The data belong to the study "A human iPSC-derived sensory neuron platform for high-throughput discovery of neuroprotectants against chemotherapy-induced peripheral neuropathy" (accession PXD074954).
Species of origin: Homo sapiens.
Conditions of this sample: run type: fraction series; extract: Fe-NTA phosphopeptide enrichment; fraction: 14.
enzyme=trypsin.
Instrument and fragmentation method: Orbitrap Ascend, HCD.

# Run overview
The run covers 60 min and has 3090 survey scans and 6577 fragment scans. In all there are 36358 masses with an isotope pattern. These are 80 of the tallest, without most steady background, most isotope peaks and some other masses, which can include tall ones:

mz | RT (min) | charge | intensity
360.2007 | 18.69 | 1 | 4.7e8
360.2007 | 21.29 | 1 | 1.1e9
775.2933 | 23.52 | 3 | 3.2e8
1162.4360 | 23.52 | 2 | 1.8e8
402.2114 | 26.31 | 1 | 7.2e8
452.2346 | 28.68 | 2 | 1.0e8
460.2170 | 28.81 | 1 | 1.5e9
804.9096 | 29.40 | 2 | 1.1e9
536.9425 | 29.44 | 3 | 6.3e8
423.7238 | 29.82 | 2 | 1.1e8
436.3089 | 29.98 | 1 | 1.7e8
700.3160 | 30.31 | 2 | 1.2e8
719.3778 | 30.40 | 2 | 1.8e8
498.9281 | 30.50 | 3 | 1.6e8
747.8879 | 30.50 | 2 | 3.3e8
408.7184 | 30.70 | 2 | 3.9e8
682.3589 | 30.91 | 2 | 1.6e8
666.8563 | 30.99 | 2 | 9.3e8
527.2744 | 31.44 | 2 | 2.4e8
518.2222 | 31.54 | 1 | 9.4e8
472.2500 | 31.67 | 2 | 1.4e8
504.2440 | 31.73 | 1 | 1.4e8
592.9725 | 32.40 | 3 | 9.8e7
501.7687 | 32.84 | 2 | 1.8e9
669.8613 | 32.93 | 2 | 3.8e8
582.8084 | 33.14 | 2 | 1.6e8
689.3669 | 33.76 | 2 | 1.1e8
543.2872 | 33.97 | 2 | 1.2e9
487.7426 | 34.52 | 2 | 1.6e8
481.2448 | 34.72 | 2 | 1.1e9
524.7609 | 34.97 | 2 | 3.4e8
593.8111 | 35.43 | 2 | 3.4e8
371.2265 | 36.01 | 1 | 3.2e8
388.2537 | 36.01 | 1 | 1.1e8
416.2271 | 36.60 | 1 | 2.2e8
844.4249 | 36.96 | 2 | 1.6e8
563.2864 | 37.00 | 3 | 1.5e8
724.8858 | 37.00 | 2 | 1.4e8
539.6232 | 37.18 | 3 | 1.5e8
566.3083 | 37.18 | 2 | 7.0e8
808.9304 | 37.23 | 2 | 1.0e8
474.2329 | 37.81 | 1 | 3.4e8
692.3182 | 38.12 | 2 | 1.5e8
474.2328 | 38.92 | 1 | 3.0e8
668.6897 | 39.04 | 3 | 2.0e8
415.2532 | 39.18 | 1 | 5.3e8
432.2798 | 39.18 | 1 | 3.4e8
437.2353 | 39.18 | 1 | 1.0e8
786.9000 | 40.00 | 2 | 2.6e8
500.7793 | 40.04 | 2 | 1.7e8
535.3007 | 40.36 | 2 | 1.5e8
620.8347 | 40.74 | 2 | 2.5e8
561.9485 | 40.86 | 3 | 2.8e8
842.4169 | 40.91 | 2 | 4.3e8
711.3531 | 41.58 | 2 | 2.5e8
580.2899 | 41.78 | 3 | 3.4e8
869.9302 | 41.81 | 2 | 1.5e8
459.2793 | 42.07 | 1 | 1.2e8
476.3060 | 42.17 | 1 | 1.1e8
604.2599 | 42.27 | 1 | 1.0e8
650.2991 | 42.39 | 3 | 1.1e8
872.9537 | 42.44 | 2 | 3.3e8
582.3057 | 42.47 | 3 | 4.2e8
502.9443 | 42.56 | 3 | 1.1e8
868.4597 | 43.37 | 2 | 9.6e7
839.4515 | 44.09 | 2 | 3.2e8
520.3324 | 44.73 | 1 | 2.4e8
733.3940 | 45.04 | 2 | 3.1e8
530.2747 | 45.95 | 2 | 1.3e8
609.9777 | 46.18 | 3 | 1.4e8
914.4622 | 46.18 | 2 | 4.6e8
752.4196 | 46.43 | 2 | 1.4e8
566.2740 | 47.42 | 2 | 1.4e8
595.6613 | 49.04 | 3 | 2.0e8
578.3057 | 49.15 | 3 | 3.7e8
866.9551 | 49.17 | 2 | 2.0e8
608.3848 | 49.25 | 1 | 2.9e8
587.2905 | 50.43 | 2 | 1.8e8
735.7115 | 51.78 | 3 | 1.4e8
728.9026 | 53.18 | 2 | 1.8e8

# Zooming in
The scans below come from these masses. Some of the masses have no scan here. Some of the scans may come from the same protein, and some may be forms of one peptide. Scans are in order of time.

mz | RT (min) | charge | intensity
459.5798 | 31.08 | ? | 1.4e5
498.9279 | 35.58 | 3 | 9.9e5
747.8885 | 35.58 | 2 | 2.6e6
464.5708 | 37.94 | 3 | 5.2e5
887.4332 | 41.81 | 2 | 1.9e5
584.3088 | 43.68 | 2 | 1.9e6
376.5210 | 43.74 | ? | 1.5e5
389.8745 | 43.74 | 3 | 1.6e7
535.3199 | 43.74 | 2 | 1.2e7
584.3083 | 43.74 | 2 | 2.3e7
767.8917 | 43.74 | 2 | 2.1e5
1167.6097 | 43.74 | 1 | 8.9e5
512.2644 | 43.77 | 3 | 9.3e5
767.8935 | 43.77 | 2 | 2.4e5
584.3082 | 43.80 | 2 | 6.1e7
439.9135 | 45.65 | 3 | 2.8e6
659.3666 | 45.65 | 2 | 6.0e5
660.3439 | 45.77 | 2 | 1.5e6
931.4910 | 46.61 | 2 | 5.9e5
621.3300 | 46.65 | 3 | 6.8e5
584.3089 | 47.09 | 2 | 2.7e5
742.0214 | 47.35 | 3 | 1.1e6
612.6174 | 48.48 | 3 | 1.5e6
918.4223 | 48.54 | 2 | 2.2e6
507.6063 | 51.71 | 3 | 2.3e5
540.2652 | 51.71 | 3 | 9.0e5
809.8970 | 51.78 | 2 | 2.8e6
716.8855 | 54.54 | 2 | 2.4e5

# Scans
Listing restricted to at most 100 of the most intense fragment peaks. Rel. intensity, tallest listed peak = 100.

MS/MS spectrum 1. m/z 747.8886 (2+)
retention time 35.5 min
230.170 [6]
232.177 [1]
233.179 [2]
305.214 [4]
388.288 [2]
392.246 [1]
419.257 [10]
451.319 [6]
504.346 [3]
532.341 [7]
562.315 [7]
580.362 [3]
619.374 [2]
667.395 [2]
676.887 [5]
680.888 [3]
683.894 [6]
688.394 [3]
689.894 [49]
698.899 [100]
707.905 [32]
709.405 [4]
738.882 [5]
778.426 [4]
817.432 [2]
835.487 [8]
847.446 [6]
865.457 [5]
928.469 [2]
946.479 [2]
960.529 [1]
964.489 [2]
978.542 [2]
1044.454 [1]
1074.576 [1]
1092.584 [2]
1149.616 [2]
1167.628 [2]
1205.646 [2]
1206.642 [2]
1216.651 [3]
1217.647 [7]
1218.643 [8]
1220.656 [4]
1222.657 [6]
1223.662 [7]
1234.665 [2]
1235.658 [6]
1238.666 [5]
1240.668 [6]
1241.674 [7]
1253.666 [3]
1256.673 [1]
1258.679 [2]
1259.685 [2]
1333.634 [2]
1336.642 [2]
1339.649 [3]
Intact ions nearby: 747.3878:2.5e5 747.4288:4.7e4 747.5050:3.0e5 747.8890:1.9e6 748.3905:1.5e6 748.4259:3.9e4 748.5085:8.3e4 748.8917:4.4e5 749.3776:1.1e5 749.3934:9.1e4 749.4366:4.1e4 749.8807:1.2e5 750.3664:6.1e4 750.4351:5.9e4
Best hit: [TMTpro]-NISS[Phospho]EEK[TMTpro]
Probability: 95%
Protein: Neural cell adhesion molecule 1 (NCAM1, P13591)
Identified fragments:
m/z 698.899: prec-H3PO4++
m/z 419.257: b1+
m/z 532.341: b2+
m/z 451.319: y1+
m/z 865.457: y5-H3PO4+
m/z 738.882: prec-H2O++
m/z 305.214: intact tag
m/z 709.405: y3+
m/z 778.426: y4-H3PO4+
m/z 580.362: y2+
m/z 504.346: a2+
m/z 688.394: b4-H3PO4+
m/z 619.374: b3+
m/z 817.432: b5-H3PO4+
m/z 946.479: b6-H3PO4+
m/z 978.542: y6-H3PO4+
m/z 1044.454: b6+

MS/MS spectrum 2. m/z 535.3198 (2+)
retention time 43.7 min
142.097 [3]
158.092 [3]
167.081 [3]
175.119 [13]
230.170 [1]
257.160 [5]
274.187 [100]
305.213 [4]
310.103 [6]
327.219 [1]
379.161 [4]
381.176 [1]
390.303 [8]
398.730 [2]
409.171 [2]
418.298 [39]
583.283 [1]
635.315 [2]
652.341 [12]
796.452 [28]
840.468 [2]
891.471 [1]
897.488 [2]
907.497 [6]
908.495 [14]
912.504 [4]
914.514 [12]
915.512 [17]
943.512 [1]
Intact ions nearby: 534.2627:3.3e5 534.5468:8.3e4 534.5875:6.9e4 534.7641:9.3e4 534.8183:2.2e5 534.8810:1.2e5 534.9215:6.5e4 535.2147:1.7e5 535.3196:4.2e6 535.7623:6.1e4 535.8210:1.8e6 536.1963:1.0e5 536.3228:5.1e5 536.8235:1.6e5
Best hit: [TMTpro]-LPS[Dehydrated]PDVR
Probability: 80%
Could also be: [TMTpro]-LPSPD[Dehydrated]VR (prob. 10%)
The doubt is over which residue is modified.
Protein: Uncharacterized protein C1orf198 (C1orf198, Q9H425)
Identified fragments for the first candidate:
m/z 274.187: y2+
m/z 418.298: b1+
m/z 796.452: b5+
m/z 175.119: y1+
m/z 652.341: y6+
m/z 390.303: a1+
m/z 257.160: y2-NH3+
m/z 379.161: PS[Dehydrated]PD internal
m/z 305.213: intact tag
m/z 158.092: y1-NH3+
m/z 167.081: PS[Dehydrated] internal
m/z 635.315: y6-NH3+
m/z 381.176: S[Dehydrated]PDV internal

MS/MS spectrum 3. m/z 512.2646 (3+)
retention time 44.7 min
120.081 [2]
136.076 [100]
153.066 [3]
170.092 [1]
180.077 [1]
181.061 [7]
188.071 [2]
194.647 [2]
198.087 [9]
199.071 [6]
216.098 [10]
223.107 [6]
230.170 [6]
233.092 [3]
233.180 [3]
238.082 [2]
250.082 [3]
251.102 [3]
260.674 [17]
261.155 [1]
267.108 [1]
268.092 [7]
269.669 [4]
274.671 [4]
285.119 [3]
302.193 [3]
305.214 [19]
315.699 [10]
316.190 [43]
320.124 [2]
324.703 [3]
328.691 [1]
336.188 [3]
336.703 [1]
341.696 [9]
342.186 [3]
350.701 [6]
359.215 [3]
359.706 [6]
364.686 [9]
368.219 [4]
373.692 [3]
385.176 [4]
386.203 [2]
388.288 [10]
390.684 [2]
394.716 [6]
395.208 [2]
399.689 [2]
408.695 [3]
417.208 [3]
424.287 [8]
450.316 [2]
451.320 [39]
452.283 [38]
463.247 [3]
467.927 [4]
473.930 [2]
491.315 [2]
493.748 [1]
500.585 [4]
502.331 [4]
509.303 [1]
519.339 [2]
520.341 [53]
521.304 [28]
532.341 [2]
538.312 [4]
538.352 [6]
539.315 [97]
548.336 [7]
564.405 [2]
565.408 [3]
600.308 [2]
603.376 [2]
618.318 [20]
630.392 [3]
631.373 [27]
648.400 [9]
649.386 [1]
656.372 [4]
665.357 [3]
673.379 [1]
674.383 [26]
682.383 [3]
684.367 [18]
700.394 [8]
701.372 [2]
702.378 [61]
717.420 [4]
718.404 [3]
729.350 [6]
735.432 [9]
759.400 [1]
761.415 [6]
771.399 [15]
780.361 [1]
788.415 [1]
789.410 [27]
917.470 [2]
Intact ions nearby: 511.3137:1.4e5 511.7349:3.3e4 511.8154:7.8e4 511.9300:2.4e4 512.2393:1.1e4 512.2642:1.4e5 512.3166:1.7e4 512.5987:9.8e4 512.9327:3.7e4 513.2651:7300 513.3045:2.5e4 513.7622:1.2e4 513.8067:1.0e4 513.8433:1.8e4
Best hit: [TMTpro]-FSYSQS[Phospho]K[TMTpro]
Probability: 99%
Protein: Serine/arginine-rich splicing factor 12 (SRSF12, Q8WXF0)
Identified fragments:
m/z 136.076: immonium Y
m/z 539.315: b2+
m/z 702.378: b3+
m/z 520.341: y2-H3PO4+
m/z 451.320: y1+
m/z 452.283: b1+
m/z 521.304: b2-H2O+
m/z 789.410: b4+
m/z 674.383: a3+
m/z 618.318: y2+
m/z 305.214: intact tag
m/z 684.367: b3-H2O+
m/z 260.674: y2-H3PO4++
m/z 771.399: b4-H2O+
m/z 216.098: SQ internal
m/z 364.686: y3-H2O++
m/z 648.400: y3-H3PO4+
m/z 735.432: y4-H3PO4+
m/z 198.087: SQ-H2O internal
m/z 424.287: a1+
m/z 729.350: y3-NH3+
m/z 761.415: a4+
m/z 223.107: SY-CO internal
m/z 368.219: y4-H3PO4++
m/z 324.703: y3-H3PO4++
m/z 233.092: SY-H2O internal
m/z 408.695: y4-NH3++
m/z 373.692: y3++
m/z 251.102: SY internal
m/z 417.208: y4++
m/z 917.470: b5+
m/z 120.081: immonium F
m/z 600.308: y2-H2O+

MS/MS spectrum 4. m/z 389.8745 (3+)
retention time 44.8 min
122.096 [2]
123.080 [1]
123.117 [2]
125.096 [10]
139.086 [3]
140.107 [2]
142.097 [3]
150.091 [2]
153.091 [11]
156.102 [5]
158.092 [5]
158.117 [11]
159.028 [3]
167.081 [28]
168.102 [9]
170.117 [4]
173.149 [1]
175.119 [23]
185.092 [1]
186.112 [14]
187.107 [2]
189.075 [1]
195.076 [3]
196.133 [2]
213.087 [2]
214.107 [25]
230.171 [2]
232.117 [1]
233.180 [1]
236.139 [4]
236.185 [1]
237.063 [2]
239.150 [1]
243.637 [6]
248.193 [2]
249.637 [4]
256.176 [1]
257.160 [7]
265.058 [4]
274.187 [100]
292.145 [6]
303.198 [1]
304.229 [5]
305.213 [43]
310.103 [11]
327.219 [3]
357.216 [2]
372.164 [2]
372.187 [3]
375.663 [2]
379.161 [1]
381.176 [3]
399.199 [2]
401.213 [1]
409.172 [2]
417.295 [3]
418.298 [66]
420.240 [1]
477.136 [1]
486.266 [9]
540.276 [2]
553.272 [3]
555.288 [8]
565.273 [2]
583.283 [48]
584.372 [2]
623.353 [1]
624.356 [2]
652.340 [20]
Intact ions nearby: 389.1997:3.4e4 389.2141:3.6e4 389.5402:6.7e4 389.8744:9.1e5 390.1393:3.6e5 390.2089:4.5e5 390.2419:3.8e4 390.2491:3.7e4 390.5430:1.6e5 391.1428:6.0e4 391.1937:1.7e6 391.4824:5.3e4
Best hit: [TMTpro]-LPS[Phospho]PDVR
Probability: 98%
Protein: Uncharacterized protein C1orf198 (C1orf198, Q9H425)
Identified fragments:
m/z 274.187: y2+
m/z 418.298: b1+
m/z 305.213: intact tag
m/z 175.119: y1+
m/z 652.340: y6-H3PO4+
m/z 486.266: y4+
m/z 555.288: y5-H3PO4+
m/z 257.160: y2-NH3+
m/z 243.637: y4++
m/z 158.092: y1-NH3+
m/z 265.058: PS[Phospho] internal
m/z 372.187: y3-NH3+
m/z 584.372: b3-H3PO4+
m/z 357.216: prec-H3PO4+++
m/z 213.087: PD internal
m/z 375.663: y6++
m/z 237.063: PS[Phospho]-CO internal
m/z 256.176: y2-H2O+
m/z 477.136: PS[Phospho]PD internal
m/z 185.092: PD-CO internal

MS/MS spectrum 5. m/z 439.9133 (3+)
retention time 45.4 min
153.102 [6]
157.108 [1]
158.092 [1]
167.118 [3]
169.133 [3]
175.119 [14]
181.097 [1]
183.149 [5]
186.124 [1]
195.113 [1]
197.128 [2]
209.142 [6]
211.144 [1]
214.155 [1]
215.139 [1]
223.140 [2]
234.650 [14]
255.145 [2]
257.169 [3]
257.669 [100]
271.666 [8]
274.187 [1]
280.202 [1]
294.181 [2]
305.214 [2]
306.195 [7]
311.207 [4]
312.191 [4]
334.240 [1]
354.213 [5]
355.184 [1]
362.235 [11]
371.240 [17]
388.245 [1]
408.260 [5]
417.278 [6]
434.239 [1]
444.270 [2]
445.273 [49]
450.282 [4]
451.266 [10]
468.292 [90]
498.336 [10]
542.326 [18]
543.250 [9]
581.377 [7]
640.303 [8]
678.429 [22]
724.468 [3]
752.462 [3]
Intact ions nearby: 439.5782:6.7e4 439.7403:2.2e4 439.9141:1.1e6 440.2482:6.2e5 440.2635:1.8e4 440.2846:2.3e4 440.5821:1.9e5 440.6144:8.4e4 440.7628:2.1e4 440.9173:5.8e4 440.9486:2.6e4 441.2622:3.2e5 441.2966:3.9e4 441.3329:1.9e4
Best hit: [TMTpro]-GT[Phospho]PPLPPVR
Probability: 99%
Protein: Kinesin-like protein KIF26B (KIF26B, Q2KJY2)
Identified fragments:
m/z 468.292: y4+
m/z 445.273: b2-H3PO4+
m/z 678.429: y6+
m/z 542.326: b3-H3PO4+
m/z 371.240: y3+
m/z 175.119: y1+
m/z 234.650: y4++
m/z 362.235: b1+
m/z 451.266: y4-NH3+
m/z 543.250: b2+
m/z 640.303: b3+
m/z 581.377: y5+
m/z 354.213: y3-NH3+
m/z 183.149: PL-CO internal
m/z 450.282: y4-H2O+
m/z 169.133: PV-CO internal
m/z 752.462: b5-H3PO4+
m/z 167.118: PP-CO internal
m/z 197.128: PV internal
m/z 294.181: PPV internal
m/z 305.214: intact tag
m/z 274.187: y2+
m/z 195.113: PP internal
m/z 158.092: y1-NH3+
m/z 334.240: a1+
m/z 434.239: prec-NH3+++
m/z 157.108: y1-H2O+
m/z 186.124: y3++
m/z 211.144: PL internal
m/z 388.245: y7++

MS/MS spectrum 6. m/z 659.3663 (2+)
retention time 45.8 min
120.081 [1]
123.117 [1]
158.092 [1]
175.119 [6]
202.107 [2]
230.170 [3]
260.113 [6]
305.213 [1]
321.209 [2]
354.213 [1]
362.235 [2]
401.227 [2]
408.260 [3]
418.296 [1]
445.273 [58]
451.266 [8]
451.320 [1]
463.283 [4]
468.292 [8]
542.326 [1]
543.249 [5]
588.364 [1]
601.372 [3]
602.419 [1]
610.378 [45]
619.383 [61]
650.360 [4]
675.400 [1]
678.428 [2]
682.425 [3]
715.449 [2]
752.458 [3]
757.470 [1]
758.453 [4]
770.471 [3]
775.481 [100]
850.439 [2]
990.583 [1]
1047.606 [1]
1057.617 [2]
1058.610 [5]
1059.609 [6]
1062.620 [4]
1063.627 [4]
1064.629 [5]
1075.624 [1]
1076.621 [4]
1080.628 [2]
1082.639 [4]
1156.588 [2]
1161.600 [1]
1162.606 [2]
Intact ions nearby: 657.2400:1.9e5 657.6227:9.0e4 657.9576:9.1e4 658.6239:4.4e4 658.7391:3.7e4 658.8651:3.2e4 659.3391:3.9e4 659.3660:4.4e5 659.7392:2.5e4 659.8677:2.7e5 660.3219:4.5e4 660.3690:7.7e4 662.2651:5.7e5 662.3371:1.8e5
The same neutral mass as scan 5, at another charge and at about the same time. The peaks in common include that scan's b1+, b2+, y1+, y4+ and y6+.
Best hit: [TMTpro]-GT[Phospho]PPLPPVR
Probability: 99%
Protein: Kinesin-like protein KIF26B (KIF26B, Q2KJY2)
Identified fragments:
m/z 775.481: y7+
m/z 445.273: b2-H3PO4+
m/z 610.378: prec-H3PO4++
m/z 468.292: y4+
m/z 451.266: y4-NH3+
m/z 175.119: y1+
m/z 543.249: b2+
m/z 650.360: prec-H2O++
m/z 758.453: y7-NH3+
m/z 601.372: PPLPPV internal
m/z 752.458: b5-H3PO4+
m/z 362.235: b1+
m/z 850.439: b5+
m/z 678.428: y6+
m/z 158.092: y1-NH3+
m/z 305.213: intact tag
m/z 542.326: b3-H3PO4+
m/z 354.213: y3-NH3+

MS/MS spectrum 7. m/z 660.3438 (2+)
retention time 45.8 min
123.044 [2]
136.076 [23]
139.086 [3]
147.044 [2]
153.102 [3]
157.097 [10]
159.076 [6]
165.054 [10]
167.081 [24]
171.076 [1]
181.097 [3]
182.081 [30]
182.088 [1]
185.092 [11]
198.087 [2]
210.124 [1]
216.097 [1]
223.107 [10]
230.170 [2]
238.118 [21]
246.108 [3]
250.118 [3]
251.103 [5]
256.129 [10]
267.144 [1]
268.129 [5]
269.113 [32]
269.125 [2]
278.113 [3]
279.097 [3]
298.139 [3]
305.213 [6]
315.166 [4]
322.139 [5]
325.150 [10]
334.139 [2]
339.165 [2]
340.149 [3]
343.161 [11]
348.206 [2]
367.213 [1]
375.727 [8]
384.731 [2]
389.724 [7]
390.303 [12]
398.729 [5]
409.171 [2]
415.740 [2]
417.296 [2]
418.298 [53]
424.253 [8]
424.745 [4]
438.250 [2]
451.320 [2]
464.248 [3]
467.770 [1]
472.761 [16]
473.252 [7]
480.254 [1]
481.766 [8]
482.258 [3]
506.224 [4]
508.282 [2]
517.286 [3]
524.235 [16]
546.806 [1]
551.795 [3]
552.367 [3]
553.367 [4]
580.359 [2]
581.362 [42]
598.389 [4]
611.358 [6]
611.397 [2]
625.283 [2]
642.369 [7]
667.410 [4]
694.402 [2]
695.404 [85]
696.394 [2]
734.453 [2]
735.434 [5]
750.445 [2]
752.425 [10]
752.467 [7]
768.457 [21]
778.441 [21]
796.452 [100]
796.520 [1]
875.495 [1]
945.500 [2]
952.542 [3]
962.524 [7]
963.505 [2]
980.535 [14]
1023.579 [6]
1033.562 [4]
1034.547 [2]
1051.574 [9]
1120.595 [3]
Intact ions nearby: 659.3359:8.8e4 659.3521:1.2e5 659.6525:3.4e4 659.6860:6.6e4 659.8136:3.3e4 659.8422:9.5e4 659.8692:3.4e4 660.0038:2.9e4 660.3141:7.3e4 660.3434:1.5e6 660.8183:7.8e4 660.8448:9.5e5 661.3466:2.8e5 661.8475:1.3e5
Best hit: [TMTpro]-IYNTPSASY
Probability: 99%
Protein: Neural cell adhesion molecule 1 (NCAM1, P13591)
Identified fragments:
m/z 796.452: b4+
m/z 695.404: b3+
m/z 418.298: b1+
m/z 581.362: b2+
m/z 269.113: y2+
m/z 182.081: y1+
m/z 167.081: PS-H2O internal
m/z 136.076: immonium Y
m/z 768.457: a4+
m/z 238.118: PSA-H2O internal
m/z 778.441: b4-H2O+
m/z 524.235: y5+
m/z 980.535: b6+
m/z 390.303: a1+
m/z 343.161: PSAS internal
m/z 185.092: PS internal
m/z 256.129: PSA internal
m/z 157.097: PS-CO internal
m/z 1051.574: b7+
m/z 962.524: b6-H2O+
m/z 1023.579: a7+
m/z 305.213: intact tag
m/z 159.076: SA internal
m/z 251.103: y2-H2O+
m/z 322.139: y3-H2O+
m/z 506.224: y5-H2O+
m/z 667.410: a3+
m/z 1033.562: b7-H2O+
m/z 553.367: a2+
m/z 278.113: YN internal
m/z 340.149: y3+
m/z 250.118: YN-CO internal
m/z 246.108: SAS internal
m/z 1120.595: b8-H2O+
m/z 952.542: a6+
m/z 198.087: NT-H2O internal
m/z 1034.547: b7-NH3+
m/z 625.283: y6+
m/z 409.171: y4-H2O+
m/z 963.505: b6-NH3+
m/z 875.495: b5-H2O+
m/z 216.097: NT internal

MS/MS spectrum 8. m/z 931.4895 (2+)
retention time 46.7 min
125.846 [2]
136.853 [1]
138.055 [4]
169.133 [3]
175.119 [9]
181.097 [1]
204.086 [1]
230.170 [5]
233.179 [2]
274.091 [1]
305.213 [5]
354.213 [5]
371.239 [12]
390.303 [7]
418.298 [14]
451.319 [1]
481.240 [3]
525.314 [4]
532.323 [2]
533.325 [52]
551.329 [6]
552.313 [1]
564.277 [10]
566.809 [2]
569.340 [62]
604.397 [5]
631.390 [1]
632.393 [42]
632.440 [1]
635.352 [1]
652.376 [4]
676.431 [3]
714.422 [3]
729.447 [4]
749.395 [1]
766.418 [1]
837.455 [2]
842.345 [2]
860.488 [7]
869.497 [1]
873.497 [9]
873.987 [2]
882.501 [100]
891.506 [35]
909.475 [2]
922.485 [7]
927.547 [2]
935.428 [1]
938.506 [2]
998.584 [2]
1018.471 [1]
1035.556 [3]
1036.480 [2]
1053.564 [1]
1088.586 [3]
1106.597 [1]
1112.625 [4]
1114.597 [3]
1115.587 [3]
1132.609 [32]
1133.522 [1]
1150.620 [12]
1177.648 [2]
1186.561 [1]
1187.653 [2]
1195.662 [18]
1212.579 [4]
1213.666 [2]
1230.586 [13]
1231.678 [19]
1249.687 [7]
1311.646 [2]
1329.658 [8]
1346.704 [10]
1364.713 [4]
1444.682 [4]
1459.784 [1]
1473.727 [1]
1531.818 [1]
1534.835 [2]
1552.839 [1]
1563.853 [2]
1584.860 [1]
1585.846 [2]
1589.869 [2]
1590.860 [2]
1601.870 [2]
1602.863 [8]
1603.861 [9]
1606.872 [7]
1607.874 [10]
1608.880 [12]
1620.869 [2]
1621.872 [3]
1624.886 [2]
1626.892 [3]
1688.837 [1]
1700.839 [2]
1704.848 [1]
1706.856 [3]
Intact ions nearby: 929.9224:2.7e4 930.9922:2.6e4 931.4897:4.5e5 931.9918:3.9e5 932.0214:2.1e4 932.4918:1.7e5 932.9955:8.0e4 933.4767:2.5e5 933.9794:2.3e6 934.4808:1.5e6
Best hit: [TMTpro]-IDVPPTANT[Phospho]PTPVR
Probability: 99%
Protein: Arf-GAP with GTPase, ANK repeat and PH domain-containing protein 1 (AGAP1, Q9UPQ3)
Identified fragments:
m/z 882.501: prec-H3PO4++
m/z 569.340: y5+
m/z 533.325: b2+
m/z 632.393: b3+
m/z 1132.609: y11-H3PO4+
m/z 1231.678: y12-H3PO4+
m/z 1195.662: b9-H3PO4+
m/z 418.298: b1+
m/z 1230.586: y11+
m/z 371.239: y3+
m/z 1346.704: y13-H3PO4+
m/z 175.119: y1+
m/z 1329.658: y12+
m/z 922.485: prec-H2O++
m/z 390.303: a1+
m/z 551.329: y5-H2O+
m/z 354.213: y3-NH3+
m/z 305.213: intact tag
m/z 604.397: a3+
m/z 729.447: b4+
m/z 1112.625: b8+
m/z 652.376: y6-H3PO4+
m/z 1444.682: y13+
m/z 1212.579: y11-H2O+
m/z 481.240: PPTAN internal
m/z 1035.556: y10-H3PO4+
m/z 1311.646: y12-H2O+
m/z 938.506: y9-H3PO4+
m/z 927.547: b6+
m/z 566.809: y11-H3PO4++
m/z 998.584: b7+
m/z 837.455: y8-H3PO4+
m/z 1036.480: y9+
m/z 766.418: y7-H3PO4+
m/z 552.313: y5-NH3+
m/z 1018.471: y9-H2O+
m/z 935.428: y8+
m/z 1473.727: b11-H2O+

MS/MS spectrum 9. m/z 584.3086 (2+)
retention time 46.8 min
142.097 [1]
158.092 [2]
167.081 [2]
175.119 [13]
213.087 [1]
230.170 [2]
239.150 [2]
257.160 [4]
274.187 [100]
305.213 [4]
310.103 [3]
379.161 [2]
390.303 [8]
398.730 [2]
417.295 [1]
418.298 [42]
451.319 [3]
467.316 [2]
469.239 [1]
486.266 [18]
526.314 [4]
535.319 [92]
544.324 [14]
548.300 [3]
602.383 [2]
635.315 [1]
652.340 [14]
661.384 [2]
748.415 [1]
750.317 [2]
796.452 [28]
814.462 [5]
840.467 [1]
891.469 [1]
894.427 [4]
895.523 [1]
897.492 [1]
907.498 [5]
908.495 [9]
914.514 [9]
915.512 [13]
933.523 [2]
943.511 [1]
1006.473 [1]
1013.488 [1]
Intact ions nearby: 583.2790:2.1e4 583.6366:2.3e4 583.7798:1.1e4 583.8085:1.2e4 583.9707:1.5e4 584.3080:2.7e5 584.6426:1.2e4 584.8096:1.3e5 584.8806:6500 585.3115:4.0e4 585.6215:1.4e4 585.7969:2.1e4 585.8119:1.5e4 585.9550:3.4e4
Same neutral mass as scan 4, at another charge, but 2 min later. Recurring here: that scan's b1+, y1+, y2+ and y4+.
Best hit: [TMTpro]-LPS[Phospho]PDVR
Probability: 98%
Protein: Uncharacterized protein C1orf198 (C1orf198, Q9H425)
Identified fragments:
m/z 274.187: y2+
m/z 535.319: prec-H3PO4++
m/z 418.298: b1+
m/z 796.452: b5-H3PO4+
m/z 486.266: y4+
m/z 652.340: y6-H3PO4+
m/z 175.119: y1+
m/z 390.303: a1+
m/z 305.213: intact tag
m/z 257.160: y2-NH3+
m/z 894.427: b5+
m/z 158.092: y1-NH3+
m/z 750.317: y6+
m/z 895.523: b6-H3PO4+
m/z 469.239: y4-NH3+
m/z 213.087: PD internal

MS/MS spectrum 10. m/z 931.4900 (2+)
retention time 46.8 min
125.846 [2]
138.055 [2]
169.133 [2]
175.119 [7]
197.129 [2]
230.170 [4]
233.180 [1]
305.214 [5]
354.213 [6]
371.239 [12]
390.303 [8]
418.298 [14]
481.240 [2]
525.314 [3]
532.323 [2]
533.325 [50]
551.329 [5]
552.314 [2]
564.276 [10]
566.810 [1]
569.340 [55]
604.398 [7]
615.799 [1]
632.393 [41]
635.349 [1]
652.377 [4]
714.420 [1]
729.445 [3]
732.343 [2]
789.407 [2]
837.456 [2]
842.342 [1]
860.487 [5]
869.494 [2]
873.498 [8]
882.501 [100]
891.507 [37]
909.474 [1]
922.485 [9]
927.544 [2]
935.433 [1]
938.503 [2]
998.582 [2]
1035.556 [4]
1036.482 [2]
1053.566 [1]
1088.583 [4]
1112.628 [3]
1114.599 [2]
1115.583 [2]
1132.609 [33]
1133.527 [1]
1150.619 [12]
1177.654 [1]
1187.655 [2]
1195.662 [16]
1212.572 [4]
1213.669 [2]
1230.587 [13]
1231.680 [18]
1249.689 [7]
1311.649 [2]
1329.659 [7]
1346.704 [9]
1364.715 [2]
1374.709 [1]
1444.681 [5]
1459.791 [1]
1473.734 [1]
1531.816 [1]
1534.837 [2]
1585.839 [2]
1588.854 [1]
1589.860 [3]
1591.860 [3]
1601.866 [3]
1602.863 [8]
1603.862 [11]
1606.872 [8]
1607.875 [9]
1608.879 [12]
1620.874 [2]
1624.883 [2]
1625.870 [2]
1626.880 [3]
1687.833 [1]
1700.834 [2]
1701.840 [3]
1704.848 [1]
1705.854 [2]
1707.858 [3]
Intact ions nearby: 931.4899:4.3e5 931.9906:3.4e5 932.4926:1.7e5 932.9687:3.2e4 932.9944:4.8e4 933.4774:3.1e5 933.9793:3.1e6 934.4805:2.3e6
The same precursor as scan 8 and at about the same time. Recurring here: scan 8's y1+, y3+, y5+, y8+, y9+, y11+, y12+ and y13+.
Best hit: [TMTpro]-IDVPPTANT[Phospho]PTPVR
Probability: 99%
Protein: Arf-GAP with GTPase, ANK repeat and PH domain-containing protein 1 (AGAP1, Q9UPQ3)
Identified fragments:
m/z 882.501: prec-H3PO4++
m/z 569.340: y5+
m/z 533.325: b2+
m/z 632.393: b3+
m/z 1132.609: y11-H3PO4+
m/z 1231.680: y12-H3PO4+
m/z 1195.662: b9-H3PO4+
m/z 418.298: b1+
m/z 1230.587: y11+
m/z 371.239: y3+
m/z 922.485: prec-H2O++
m/z 1346.704: y13-H3PO4+
m/z 390.303: a1+
m/z 175.119: y1+
m/z 1329.659: y12+
m/z 604.398: a3+
m/z 354.213: y3-NH3+
m/z 305.214: intact tag
m/z 551.329: y5-H2O+
m/z 1444.681: y13+
m/z 1035.556: y10-H3PO4+
m/z 1212.572: y11-H2O+
m/z 652.377: y6-H3PO4+
m/z 729.445: b4+
m/z 1112.628: b8+
m/z 1036.482: y9+
m/z 197.129: VP internal
m/z 998.582: b7+
m/z 938.503: y9-H3PO4+
m/z 169.133: VP-CO internal
m/z 481.240: PPTAN internal
m/z 552.314: y5-NH3+
m/z 732.343: y6-H2O+
m/z 1311.649: y12-H2O+
m/z 927.544: b6+
m/z 837.456: y8-H3PO4+
m/z 935.433: y8+
m/z 1133.527: y10+
m/z 1473.734: b11-H2O+
m/z 566.810: y11-H3PO4++
m/z 615.799: y11++

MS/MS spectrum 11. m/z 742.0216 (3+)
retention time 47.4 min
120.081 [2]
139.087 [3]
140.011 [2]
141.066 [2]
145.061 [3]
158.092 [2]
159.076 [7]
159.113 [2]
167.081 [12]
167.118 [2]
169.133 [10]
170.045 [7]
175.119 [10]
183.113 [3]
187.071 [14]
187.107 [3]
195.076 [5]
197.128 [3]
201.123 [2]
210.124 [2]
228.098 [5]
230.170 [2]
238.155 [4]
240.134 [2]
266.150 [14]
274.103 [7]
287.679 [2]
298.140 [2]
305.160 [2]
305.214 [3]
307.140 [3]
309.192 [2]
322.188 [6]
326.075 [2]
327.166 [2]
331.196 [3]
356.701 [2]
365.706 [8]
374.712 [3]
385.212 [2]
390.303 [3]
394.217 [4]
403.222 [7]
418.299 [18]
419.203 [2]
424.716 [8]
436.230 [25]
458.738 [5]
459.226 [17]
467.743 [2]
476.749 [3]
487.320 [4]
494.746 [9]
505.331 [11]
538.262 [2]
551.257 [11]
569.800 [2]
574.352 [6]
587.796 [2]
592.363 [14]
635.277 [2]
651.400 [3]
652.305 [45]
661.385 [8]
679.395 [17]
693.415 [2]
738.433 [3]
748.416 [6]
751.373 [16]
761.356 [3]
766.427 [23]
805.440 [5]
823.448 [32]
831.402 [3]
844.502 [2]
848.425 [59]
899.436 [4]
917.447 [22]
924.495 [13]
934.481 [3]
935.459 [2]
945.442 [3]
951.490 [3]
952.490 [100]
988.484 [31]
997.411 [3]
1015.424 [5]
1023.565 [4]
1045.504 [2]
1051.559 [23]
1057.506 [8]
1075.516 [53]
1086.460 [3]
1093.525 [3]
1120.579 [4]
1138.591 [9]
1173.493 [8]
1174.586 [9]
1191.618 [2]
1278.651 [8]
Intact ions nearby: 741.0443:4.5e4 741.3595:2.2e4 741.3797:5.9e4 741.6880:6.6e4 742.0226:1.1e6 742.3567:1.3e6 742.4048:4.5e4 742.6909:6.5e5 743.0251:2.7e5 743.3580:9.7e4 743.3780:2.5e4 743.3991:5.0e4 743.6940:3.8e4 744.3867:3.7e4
Best hit: [TMTpro]-LSSSSGEVSAS[Phospho]PVTDNFR
Probability: 99%
Protein: Kinesin-like protein KIF26B (KIF26B, Q2KJY2)
Identified fragments:
m/z 952.490: b7+
m/z 848.425: y7+
m/z 1075.516: y10-H3PO4+
m/z 652.305: y5+
m/z 823.448: b6+
m/z 988.484: y9-H3PO4+
m/z 436.230: y3+
m/z 1051.559: b8+
m/z 766.427: b5+
m/z 917.447: y8-H3PO4+
m/z 418.299: b1+
m/z 679.395: b4+
m/z 459.226: y8-H3PO4++
m/z 751.373: y6+
m/z 187.071: GE internal
m/z 592.363: b3+
m/z 924.495: a7+
m/z 505.331: b2+
m/z 551.257: y4+
m/z 169.133: PV-CO internal
m/z 175.119: y1+
m/z 1174.586: y11-H3PO4+
m/z 494.746: y9-H3PO4++
m/z 1138.591: b9+
m/z 424.716: y7++
m/z 1278.651: b11-H3PO4+
m/z 661.385: b4-H2O+
m/z 1173.493: y10+
m/z 274.103: SGE internal
m/z 159.076: SA internal
m/z 748.416: b5-H2O+
m/z 322.188: y2+
m/z 574.352: b3-H2O+
m/z 805.440: b6-H2O+
m/z 1015.424: y8+
m/z 1023.565: a8+
m/z 1120.579: b9-H2O+
m/z 487.320: b2-H2O+
m/z 187.107: VS internal
m/z 390.303: a1+
m/z 197.128: PV internal
m/z 997.411: y8-H2O+
m/z 183.113: VT-H2O internal
m/z 738.433: a5+
m/z 145.061: SG internal
m/z 934.481: b7-H2O+
m/z 1086.460: y9+
m/z 831.402: y7-NH3+
m/z 651.400: a4+
m/z 305.214: intact tag
m/z 587.796: y11-H3PO4++
m/z 538.262: y10-H3PO4++
m/z 141.066: SA-H2O internal
m/z 419.203: y3-NH3+
m/z 635.277: y5-NH3+
m/z 326.075: SAS[Phospho] internal
m/z 158.092: y1-NH3+
m/z 159.113: VS-CO internal
m/z 201.123: VT internal
m/z 120.081: immonium F
m/z 305.160: y2-NH3+
m/z 1191.618: b10-H2O+

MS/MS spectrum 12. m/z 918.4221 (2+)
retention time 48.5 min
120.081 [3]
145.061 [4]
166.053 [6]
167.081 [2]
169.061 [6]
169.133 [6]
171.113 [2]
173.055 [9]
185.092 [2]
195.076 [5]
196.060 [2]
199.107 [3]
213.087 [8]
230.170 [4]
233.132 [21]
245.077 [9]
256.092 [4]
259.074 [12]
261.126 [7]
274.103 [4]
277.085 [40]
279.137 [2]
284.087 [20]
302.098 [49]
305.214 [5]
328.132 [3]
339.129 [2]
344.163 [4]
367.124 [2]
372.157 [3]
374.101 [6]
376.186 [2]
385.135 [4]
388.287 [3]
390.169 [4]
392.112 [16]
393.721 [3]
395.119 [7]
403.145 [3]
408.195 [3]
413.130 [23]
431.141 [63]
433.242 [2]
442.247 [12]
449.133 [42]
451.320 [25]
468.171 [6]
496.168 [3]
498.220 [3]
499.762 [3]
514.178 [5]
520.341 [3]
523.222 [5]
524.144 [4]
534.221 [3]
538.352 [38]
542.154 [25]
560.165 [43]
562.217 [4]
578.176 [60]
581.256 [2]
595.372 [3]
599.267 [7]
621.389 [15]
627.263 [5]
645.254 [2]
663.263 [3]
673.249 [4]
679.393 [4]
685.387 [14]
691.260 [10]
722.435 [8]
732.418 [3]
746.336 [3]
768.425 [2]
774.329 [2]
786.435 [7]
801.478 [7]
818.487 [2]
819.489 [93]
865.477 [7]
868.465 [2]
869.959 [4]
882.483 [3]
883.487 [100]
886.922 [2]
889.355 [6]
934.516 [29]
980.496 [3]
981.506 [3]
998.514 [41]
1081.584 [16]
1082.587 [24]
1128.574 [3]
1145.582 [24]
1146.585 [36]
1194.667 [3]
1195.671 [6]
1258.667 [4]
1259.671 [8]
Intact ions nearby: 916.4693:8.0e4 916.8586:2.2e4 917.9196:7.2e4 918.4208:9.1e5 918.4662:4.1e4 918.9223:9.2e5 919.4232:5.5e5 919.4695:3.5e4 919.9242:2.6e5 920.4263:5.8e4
Best hit: [Acetyl]-SGDEM[Oxidation]IFDPTM[Oxidation]SK[TMTpro]
Probability: 99%
Protein: Eukaryotic translation initiation factor 2 subunit 2 (EIF2S2, P20042)
Identified fragments:
m/z 883.487: y5+
m/z 819.489: y5-CH4SO+
m/z 431.141: b4+
m/z 578.176: b5+
m/z 302.098: b3+
m/z 560.165: b5-H2O+
m/z 449.133: GDEM[Oxidation] internal
m/z 998.514: y6+
m/z 277.085: EM[Oxidation] internal
m/z 538.352: y2+
m/z 934.516: y6-CH4SO+
m/z 451.320: y1+
m/z 1145.582: y7+
m/z 413.130: b4-H2O+
m/z 233.132: M[Oxidation]I-CO internal
m/z 284.087: b3-H2O+
m/z 1081.584: y7-CH4SO+
m/z 392.112: DEM[Oxidation] internal
m/z 621.389: y3-CH4SO+
m/z 685.387: y3+
m/z 259.074: EM[Oxidation]-H2O internal
m/z 691.260: b6+
m/z 173.055: GD internal
m/z 245.077: DE internal
m/z 213.087: DP internal
m/z 722.435: y4-CH4SO+
m/z 865.477: y5-H2O+
m/z 786.435: y4+
m/z 261.126: M[Oxidation]I internal
m/z 169.061: b2-H2O+
m/z 374.101: DEM[Oxidation]-H2O internal
m/z 889.355: b8-CH4SO+
m/z 627.263: b6-CH4SO+
m/z 305.214: intact tag
m/z 523.222: M[Oxidation]IFD internal
m/z 514.178: b5-CH4SO+
m/z 274.103: a3+
m/z 145.061: GD-CO internal
m/z 1258.667: y8+
m/z 673.249: b6-H2O+
m/z 390.169: EM[Oxidation]I internal
m/z 408.195: M[Oxidation]IF internal
m/z 663.263: a6+
m/z 1194.667: y8-CH4SO+
m/z 981.506: y6-H2O+ isotope
m/z 499.762: y6++
m/z 520.341: y2-H2O+
m/z 199.107: PT internal
m/z 372.157: EM[Oxidation]I-H2O internal
m/z 120.081: immonium F
m/z 403.145: a4+
m/z 980.496: y6-H2O+
m/z 171.113: PT-CO internal
m/z 376.186: IFD internal
m/z 768.425: y4-H2O+
m/z 185.092: DP-CO internal
m/z 774.329: b7-CH4SO+

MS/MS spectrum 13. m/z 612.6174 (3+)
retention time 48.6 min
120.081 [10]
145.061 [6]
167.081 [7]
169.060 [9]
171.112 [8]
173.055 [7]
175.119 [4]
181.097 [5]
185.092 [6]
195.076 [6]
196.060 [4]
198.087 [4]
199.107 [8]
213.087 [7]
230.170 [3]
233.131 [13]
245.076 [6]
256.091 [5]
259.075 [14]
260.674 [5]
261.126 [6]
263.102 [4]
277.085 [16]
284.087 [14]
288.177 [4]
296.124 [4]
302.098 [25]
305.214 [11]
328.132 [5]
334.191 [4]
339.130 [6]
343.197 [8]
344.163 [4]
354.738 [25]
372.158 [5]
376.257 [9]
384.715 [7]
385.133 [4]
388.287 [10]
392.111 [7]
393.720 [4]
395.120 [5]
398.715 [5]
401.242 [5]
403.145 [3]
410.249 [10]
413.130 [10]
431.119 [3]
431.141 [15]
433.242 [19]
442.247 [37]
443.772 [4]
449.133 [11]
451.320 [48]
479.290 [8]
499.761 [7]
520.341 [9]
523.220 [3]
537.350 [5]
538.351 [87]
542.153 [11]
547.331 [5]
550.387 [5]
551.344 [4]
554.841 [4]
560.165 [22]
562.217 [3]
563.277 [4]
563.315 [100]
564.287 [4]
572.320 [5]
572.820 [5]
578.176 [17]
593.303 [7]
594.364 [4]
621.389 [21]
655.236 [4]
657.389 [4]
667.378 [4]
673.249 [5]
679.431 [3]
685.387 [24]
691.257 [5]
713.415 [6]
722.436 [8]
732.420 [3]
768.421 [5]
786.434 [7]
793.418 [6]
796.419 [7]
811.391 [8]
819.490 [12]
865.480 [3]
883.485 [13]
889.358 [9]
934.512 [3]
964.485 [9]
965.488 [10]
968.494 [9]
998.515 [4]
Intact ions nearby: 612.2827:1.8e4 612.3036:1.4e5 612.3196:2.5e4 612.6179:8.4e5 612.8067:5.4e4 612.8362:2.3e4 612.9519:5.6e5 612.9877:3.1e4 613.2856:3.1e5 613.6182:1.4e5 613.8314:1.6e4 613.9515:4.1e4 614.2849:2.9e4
Same neutral mass as scan 12, at another charge and at about the same time. The peaks in common include scan 12's b6+, y1+, y2+, y3+, y4+, y5+, y6+ and y6++.
Best hit: [Acetyl]-SGDEM[Oxidation]IFDPTM[Oxidation]SK[TMTpro]
Probability: 99%
Protein: Eukaryotic translation initiation factor 2 subunit 2 (EIF2S2, P20042)
Identified fragments:
m/z 538.351: y2+
m/z 451.320: y1+
m/z 442.247: y5++
m/z 302.098: b3+
m/z 685.387: y3+
m/z 560.165: b5-H2O+
m/z 621.389: y3-CH4SO+
m/z 433.242: y5-H2O++
m/z 578.176: b5+
m/z 277.085: EM[Oxidation] internal
m/z 431.141: b4+
m/z 259.075: EM[Oxidation]-H2O internal
m/z 284.087: b3-H2O+
m/z 883.485: y5+
m/z 233.131: M[Oxidation]I-CO internal
m/z 819.490: y5-CH4SO+
m/z 449.133: GDEM[Oxidation] internal
m/z 305.214: intact tag
m/z 413.130: b4-H2O+
m/z 410.249: y5-CH4SO++
m/z 120.081: immonium F
m/z 889.358: b8-CH4SO+
m/z 169.060: b2-H2O+
m/z 520.341: y2-H2O+
m/z 171.112: PT-CO internal
m/z 343.197: y3++
m/z 199.107: PT internal
m/z 722.436: y4-CH4SO+
m/z 499.761: y6++
m/z 392.111: DEM[Oxidation] internal
m/z 384.715: y4-H2O++
m/z 173.055: GD internal
m/z 213.087: DP internal
m/z 786.434: y4+
m/z 245.076: DE internal
m/z 145.061: GD-CO internal
m/z 185.092: DP-CO internal
m/z 261.126: M[Oxidation]I internal
m/z 260.674: y2-H2O++
m/z 768.421: y4-H2O+
m/z 691.257: b6+
m/z 181.097: PT-H2O internal
m/z 673.249: b6-H2O+
m/z 334.191: y3-H2O++
m/z 998.515: y6+
m/z 564.287: y7-H2O++
m/z 263.102: FD internal
m/z 667.378: y3-H2O+
m/z 393.720: y4++
m/z 523.220: M[Oxidation]IFD internal
m/z 865.480: y5-H2O+
m/z 403.145: a4+
m/z 934.512: y6-CH4SO+

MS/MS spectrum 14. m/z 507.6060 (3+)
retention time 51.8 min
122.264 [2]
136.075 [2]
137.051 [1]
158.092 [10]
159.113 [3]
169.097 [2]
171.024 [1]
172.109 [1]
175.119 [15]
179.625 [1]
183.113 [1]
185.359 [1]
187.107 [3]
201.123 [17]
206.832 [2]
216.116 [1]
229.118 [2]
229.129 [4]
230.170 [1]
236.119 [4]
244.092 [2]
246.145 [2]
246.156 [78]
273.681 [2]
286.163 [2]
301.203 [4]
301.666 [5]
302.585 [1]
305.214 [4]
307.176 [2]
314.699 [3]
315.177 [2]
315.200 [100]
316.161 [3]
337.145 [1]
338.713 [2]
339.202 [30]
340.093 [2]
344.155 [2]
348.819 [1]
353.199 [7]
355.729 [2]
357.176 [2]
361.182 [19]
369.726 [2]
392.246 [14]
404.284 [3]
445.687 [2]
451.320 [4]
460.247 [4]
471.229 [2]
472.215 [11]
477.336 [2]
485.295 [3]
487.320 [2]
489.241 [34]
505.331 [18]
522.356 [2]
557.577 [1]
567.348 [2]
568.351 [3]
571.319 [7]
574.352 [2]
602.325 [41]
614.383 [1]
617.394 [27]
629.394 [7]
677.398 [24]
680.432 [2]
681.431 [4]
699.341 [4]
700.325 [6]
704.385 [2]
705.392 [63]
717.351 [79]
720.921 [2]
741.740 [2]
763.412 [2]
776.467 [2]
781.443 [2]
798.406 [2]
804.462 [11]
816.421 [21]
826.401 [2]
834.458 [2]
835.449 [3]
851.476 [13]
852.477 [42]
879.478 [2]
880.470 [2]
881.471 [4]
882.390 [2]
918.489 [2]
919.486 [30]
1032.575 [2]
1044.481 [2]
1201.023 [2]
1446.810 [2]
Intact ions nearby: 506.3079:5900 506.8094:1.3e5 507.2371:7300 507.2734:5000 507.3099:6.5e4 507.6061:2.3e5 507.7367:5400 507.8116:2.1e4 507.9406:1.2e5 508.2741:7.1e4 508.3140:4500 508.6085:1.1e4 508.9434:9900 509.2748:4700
Best hit: [TMTpro]-SLS[Dehydrated]MVDLQDAR
Probability: 90%
Protein: Disabled homolog 2-interacting protein (DAB2IP, Q5VWQ8)
Identified fragments:
m/z 717.351: y6+
m/z 246.156: y2+
m/z 705.392: b4+
m/z 602.325: y5+
m/z 489.241: y4+
m/z 919.486: b6+
m/z 677.398: a4+
m/z 816.421: y7+
m/z 361.182: y3+
m/z 505.331: b2+
m/z 201.123: DL-CO internal
m/z 175.119: y1+
m/z 392.246: b1+
m/z 472.215: y4-NH3+
m/z 804.462: b5+
m/z 158.092: y1-NH3+
m/z 700.325: y6-NH3+
m/z 301.666: y5++
m/z 236.119: y4-H2O++
m/z 229.129: y2-NH3+
m/z 305.214: intact tag
m/z 699.341: y6-H2O+
m/z 776.467: a5+
m/z 477.336: a2+
m/z 344.155: y3-NH3+
m/z 229.118: DL internal
m/z 798.406: y7-H2O+
m/z 244.092: QD internal
m/z 471.229: y4-H2O+
m/z 1032.575: b7+
m/z 357.176: DLQ internal
m/z 487.320: b2-H2O+
m/z 574.352: b3+
m/z 183.113: LS[Dehydrated] internal

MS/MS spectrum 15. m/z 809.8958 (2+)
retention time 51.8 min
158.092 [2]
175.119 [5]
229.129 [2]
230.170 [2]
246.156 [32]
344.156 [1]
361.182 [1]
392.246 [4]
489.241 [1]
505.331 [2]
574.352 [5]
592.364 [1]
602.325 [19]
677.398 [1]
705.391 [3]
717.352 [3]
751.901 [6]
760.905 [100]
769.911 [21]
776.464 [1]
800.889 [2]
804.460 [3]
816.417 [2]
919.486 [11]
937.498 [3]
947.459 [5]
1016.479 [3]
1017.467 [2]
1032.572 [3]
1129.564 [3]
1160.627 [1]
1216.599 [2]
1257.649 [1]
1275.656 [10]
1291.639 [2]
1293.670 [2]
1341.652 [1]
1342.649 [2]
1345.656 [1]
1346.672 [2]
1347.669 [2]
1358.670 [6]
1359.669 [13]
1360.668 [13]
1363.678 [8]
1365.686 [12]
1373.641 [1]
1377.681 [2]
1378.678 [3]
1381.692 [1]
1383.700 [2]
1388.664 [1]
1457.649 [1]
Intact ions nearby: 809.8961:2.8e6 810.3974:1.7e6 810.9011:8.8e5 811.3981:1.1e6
Compared with scan 14, the neutral mass is about 97.98 Da heavier. The peaks in common include scan 14's b2+, y1+, y2+, y3+, y4+, y5+, y6+ and y7+. Moved by the same mass: scan 14's b6+ to 1017.467.
Best hit: [TMTpro]-SLS[Phospho]MVDLQDAR
Probability: 99%
Protein: Disabled homolog 2-interacting protein (DAB2IP, Q5VWQ8)
Identified fragments:
m/z 760.905: prec-H3PO4++
m/z 246.156: y2+
m/z 602.325: y5+
m/z 919.486: b6-H3PO4+
m/z 1275.656: b9-H3PO4+
m/z 947.459: y8+
m/z 175.119: y1+
m/z 574.352: b3-H3PO4+
m/z 392.246: b1+
m/z 1129.564: y10-H3PO4+
m/z 717.352: y6+
m/z 705.391: b4-H3PO4+
m/z 1016.479: y9-H3PO4+
m/z 1032.572: b7-H3PO4+
m/z 804.460: b5-H3PO4+
m/z 158.092: y1-NH3+
m/z 1017.467: b6+
m/z 505.331: b2+
m/z 816.417: y7+
m/z 229.129: y2-NH3+
m/z 800.889: prec-H2O++
m/z 1373.641: b9+
m/z 361.182: y3+
m/z 344.156: y3-NH3+
m/z 489.241: y4+
m/z 1160.627: b8-H3PO4+

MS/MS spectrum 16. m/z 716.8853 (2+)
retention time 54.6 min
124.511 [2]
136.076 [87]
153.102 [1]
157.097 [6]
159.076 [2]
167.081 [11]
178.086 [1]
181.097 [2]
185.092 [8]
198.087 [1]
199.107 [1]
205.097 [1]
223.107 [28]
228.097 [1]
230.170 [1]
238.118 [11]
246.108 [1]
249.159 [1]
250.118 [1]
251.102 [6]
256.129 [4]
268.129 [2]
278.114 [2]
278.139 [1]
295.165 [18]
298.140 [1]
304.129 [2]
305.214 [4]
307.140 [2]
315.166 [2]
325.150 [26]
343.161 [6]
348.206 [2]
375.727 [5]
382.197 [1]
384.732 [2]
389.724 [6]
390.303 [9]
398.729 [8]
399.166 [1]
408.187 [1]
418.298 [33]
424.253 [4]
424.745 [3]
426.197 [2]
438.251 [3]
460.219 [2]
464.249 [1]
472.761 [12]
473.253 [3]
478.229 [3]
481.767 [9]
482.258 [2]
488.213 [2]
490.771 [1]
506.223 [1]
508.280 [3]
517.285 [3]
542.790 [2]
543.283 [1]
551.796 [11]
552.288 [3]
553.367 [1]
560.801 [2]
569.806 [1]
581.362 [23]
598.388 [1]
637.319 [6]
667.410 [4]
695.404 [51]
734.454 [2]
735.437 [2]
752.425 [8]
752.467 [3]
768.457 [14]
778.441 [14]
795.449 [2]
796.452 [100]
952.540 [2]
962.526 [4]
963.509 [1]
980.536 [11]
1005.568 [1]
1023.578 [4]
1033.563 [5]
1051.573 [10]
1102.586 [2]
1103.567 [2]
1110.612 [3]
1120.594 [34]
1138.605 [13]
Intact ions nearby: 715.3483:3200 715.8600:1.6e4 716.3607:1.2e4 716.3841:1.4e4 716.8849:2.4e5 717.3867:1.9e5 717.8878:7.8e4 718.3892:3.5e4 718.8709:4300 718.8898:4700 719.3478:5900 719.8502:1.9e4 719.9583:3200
Compared with scan 7, this peptide measures about 113.08 Da heavier. Recurring here: scan 7's b1+, b2+, b3+, b4+, b6+ and b7+. Shifted by that mass: scan 7's y1+ to 295.165 (y2+ here), y2+ to 382.197 (y3+ here), y5+ to 637.319 (y6+ here).
Best hit: [TMTpro]-IYNTPSASYL
Probability: 99%
Protein: Neural cell adhesion molecule 1 (NCAM1, P13591)
Identified fragments:
m/z 796.452: b4+
m/z 136.076: immonium Y
m/z 695.404: b3+
m/z 1120.594: b8-H2O+
m/z 418.298: b1+
m/z 223.107: SY-CO internal
m/z 581.362: b2+
m/z 295.165: y2+
m/z 778.441: b4-H2O+
m/z 768.457: a4+
m/z 1138.605: b8+
m/z 167.081: PS-H2O internal
m/z 238.118: PSA-H2O internal
m/z 980.536: b6+
m/z 1051.573: b7+
m/z 390.303: a1+
m/z 185.092: PS internal
m/z 343.161: PSAS internal
m/z 637.319: y6+
m/z 251.102: SY internal
m/z 157.097: PS-CO internal
m/z 1033.563: b7-H2O+
m/z 962.526: b6-H2O+
m/z 256.129: PSA internal
m/z 1023.578: a7+
m/z 305.214: intact tag
m/z 667.410: a3+
m/z 1110.612: a8+
m/z 181.097: TP-H2O internal
m/z 952.540: a6+
m/z 159.076: SA internal
m/z 278.114: YN internal
m/z 553.367: a2+
m/z 506.223: PSASY internal
m/z 228.097: SAS-H2O internal
m/z 246.108: SAS internal
m/z 250.118: YN-CO internal
m/z 382.197: y3+
m/z 199.107: TP internal
m/z 963.509: b6-NH3+

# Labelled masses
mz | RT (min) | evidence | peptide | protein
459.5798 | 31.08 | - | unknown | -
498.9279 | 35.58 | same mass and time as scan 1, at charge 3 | [TMTpro]-NISS[Phospho]EEK[TMTpro] | NCAM1
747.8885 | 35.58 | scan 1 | [TMTpro]-NISS[Phospho]EEK[TMTpro] | NCAM1
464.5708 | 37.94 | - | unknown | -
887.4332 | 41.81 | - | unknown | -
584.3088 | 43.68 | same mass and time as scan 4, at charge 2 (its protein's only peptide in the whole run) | [TMTpro]-LPS[Phospho]PDVR | C1orf198 (rests on one peptide)
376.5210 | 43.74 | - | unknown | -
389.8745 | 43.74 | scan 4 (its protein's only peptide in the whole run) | [TMTpro]-LPS[Phospho]PDVR | C1orf198 (rests on one peptide)
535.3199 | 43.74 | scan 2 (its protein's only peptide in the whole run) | [TMTpro]-LPS[Dehydrated]PDVR (site uncertain) | C1orf198 (rests on one peptide)
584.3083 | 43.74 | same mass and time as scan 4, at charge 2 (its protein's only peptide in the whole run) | [TMTpro]-LPS[Phospho]PDVR | C1orf198 (rests on one peptide)
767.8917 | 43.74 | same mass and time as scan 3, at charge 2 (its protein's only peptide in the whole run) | [TMTpro]-FSYSQS[Phospho]K[TMTpro] | SRSF12 (rests on one peptide)
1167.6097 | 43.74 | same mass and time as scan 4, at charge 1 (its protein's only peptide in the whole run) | [TMTpro]-LPS[Phospho]PDVR | C1orf198 (rests on one peptide)
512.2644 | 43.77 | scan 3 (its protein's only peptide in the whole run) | [TMTpro]-FSYSQS[Phospho]K[TMTpro] | SRSF12 (rests on one peptide)
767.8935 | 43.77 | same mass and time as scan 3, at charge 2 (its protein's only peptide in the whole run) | [TMTpro]-FSYSQS[Phospho]K[TMTpro] | SRSF12 (rests on one peptide)
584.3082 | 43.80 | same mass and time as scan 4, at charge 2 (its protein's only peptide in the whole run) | [TMTpro]-LPS[Phospho]PDVR | C1orf198 (rests on one peptide)
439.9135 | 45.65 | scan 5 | [TMTpro]-GT[Phospho]PPLPPVR | KIF26B
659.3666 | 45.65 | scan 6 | [TMTpro]-GT[Phospho]PPLPPVR | KIF26B
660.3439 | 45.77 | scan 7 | [TMTpro]-IYNTPSASY | NCAM1
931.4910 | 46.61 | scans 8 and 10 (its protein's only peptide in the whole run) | [TMTpro]-IDVPPTANT[Phospho]PTPVR | AGAP1 (rests on one peptide)
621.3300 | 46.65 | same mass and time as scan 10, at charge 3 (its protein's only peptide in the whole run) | [TMTpro]-IDVPPTANT[Phospho]PTPVR | AGAP1 (rests on one peptide)
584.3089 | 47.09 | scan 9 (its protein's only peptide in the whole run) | [TMTpro]-LPS[Phospho]PDVR | C1orf198 (rests on one peptide)
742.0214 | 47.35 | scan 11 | [TMTpro]-LSSSSGEVSAS[Phospho]PVTDNFR | KIF26B
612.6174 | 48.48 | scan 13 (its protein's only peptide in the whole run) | [Acetyl]-SGDEM[Oxidation]IFDPTM[Oxidation]SK[TMTpro] | EIF2S2 (rests on one peptide)
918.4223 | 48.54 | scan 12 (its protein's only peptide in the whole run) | [Acetyl]-SGDEM[Oxidation]IFDPTM[Oxidation]SK[TMTpro] | EIF2S2 (rests on one peptide)
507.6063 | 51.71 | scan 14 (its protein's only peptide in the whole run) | [TMTpro]-SLS[Dehydrated]MVDLQDAR | DAB2IP (rests on one peptide)
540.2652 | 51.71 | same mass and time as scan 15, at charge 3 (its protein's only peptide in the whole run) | [TMTpro]-SLS[Phospho]MVDLQDAR | DAB2IP (rests on one peptide)
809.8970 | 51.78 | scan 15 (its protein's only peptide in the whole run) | [TMTpro]-SLS[Phospho]MVDLQDAR | DAB2IP (rests on one peptide)
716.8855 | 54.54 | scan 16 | [TMTpro]-IYNTPSASYL | NCAM1

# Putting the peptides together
- Scans 1, 7 and 16: 3 peptides of Neural cell adhesion molecule 1 (NCAM1, P13591). These scans cover residues 347-353 and 465-474 of its 858 residues.
- Scans 5, 6 and 11: 2 peptides of Kinesin-like protein KIF26B (KIF26B, Q2KJY2). These scans cover residues 1490-1507 and 1594-1602 of its 2108 residues.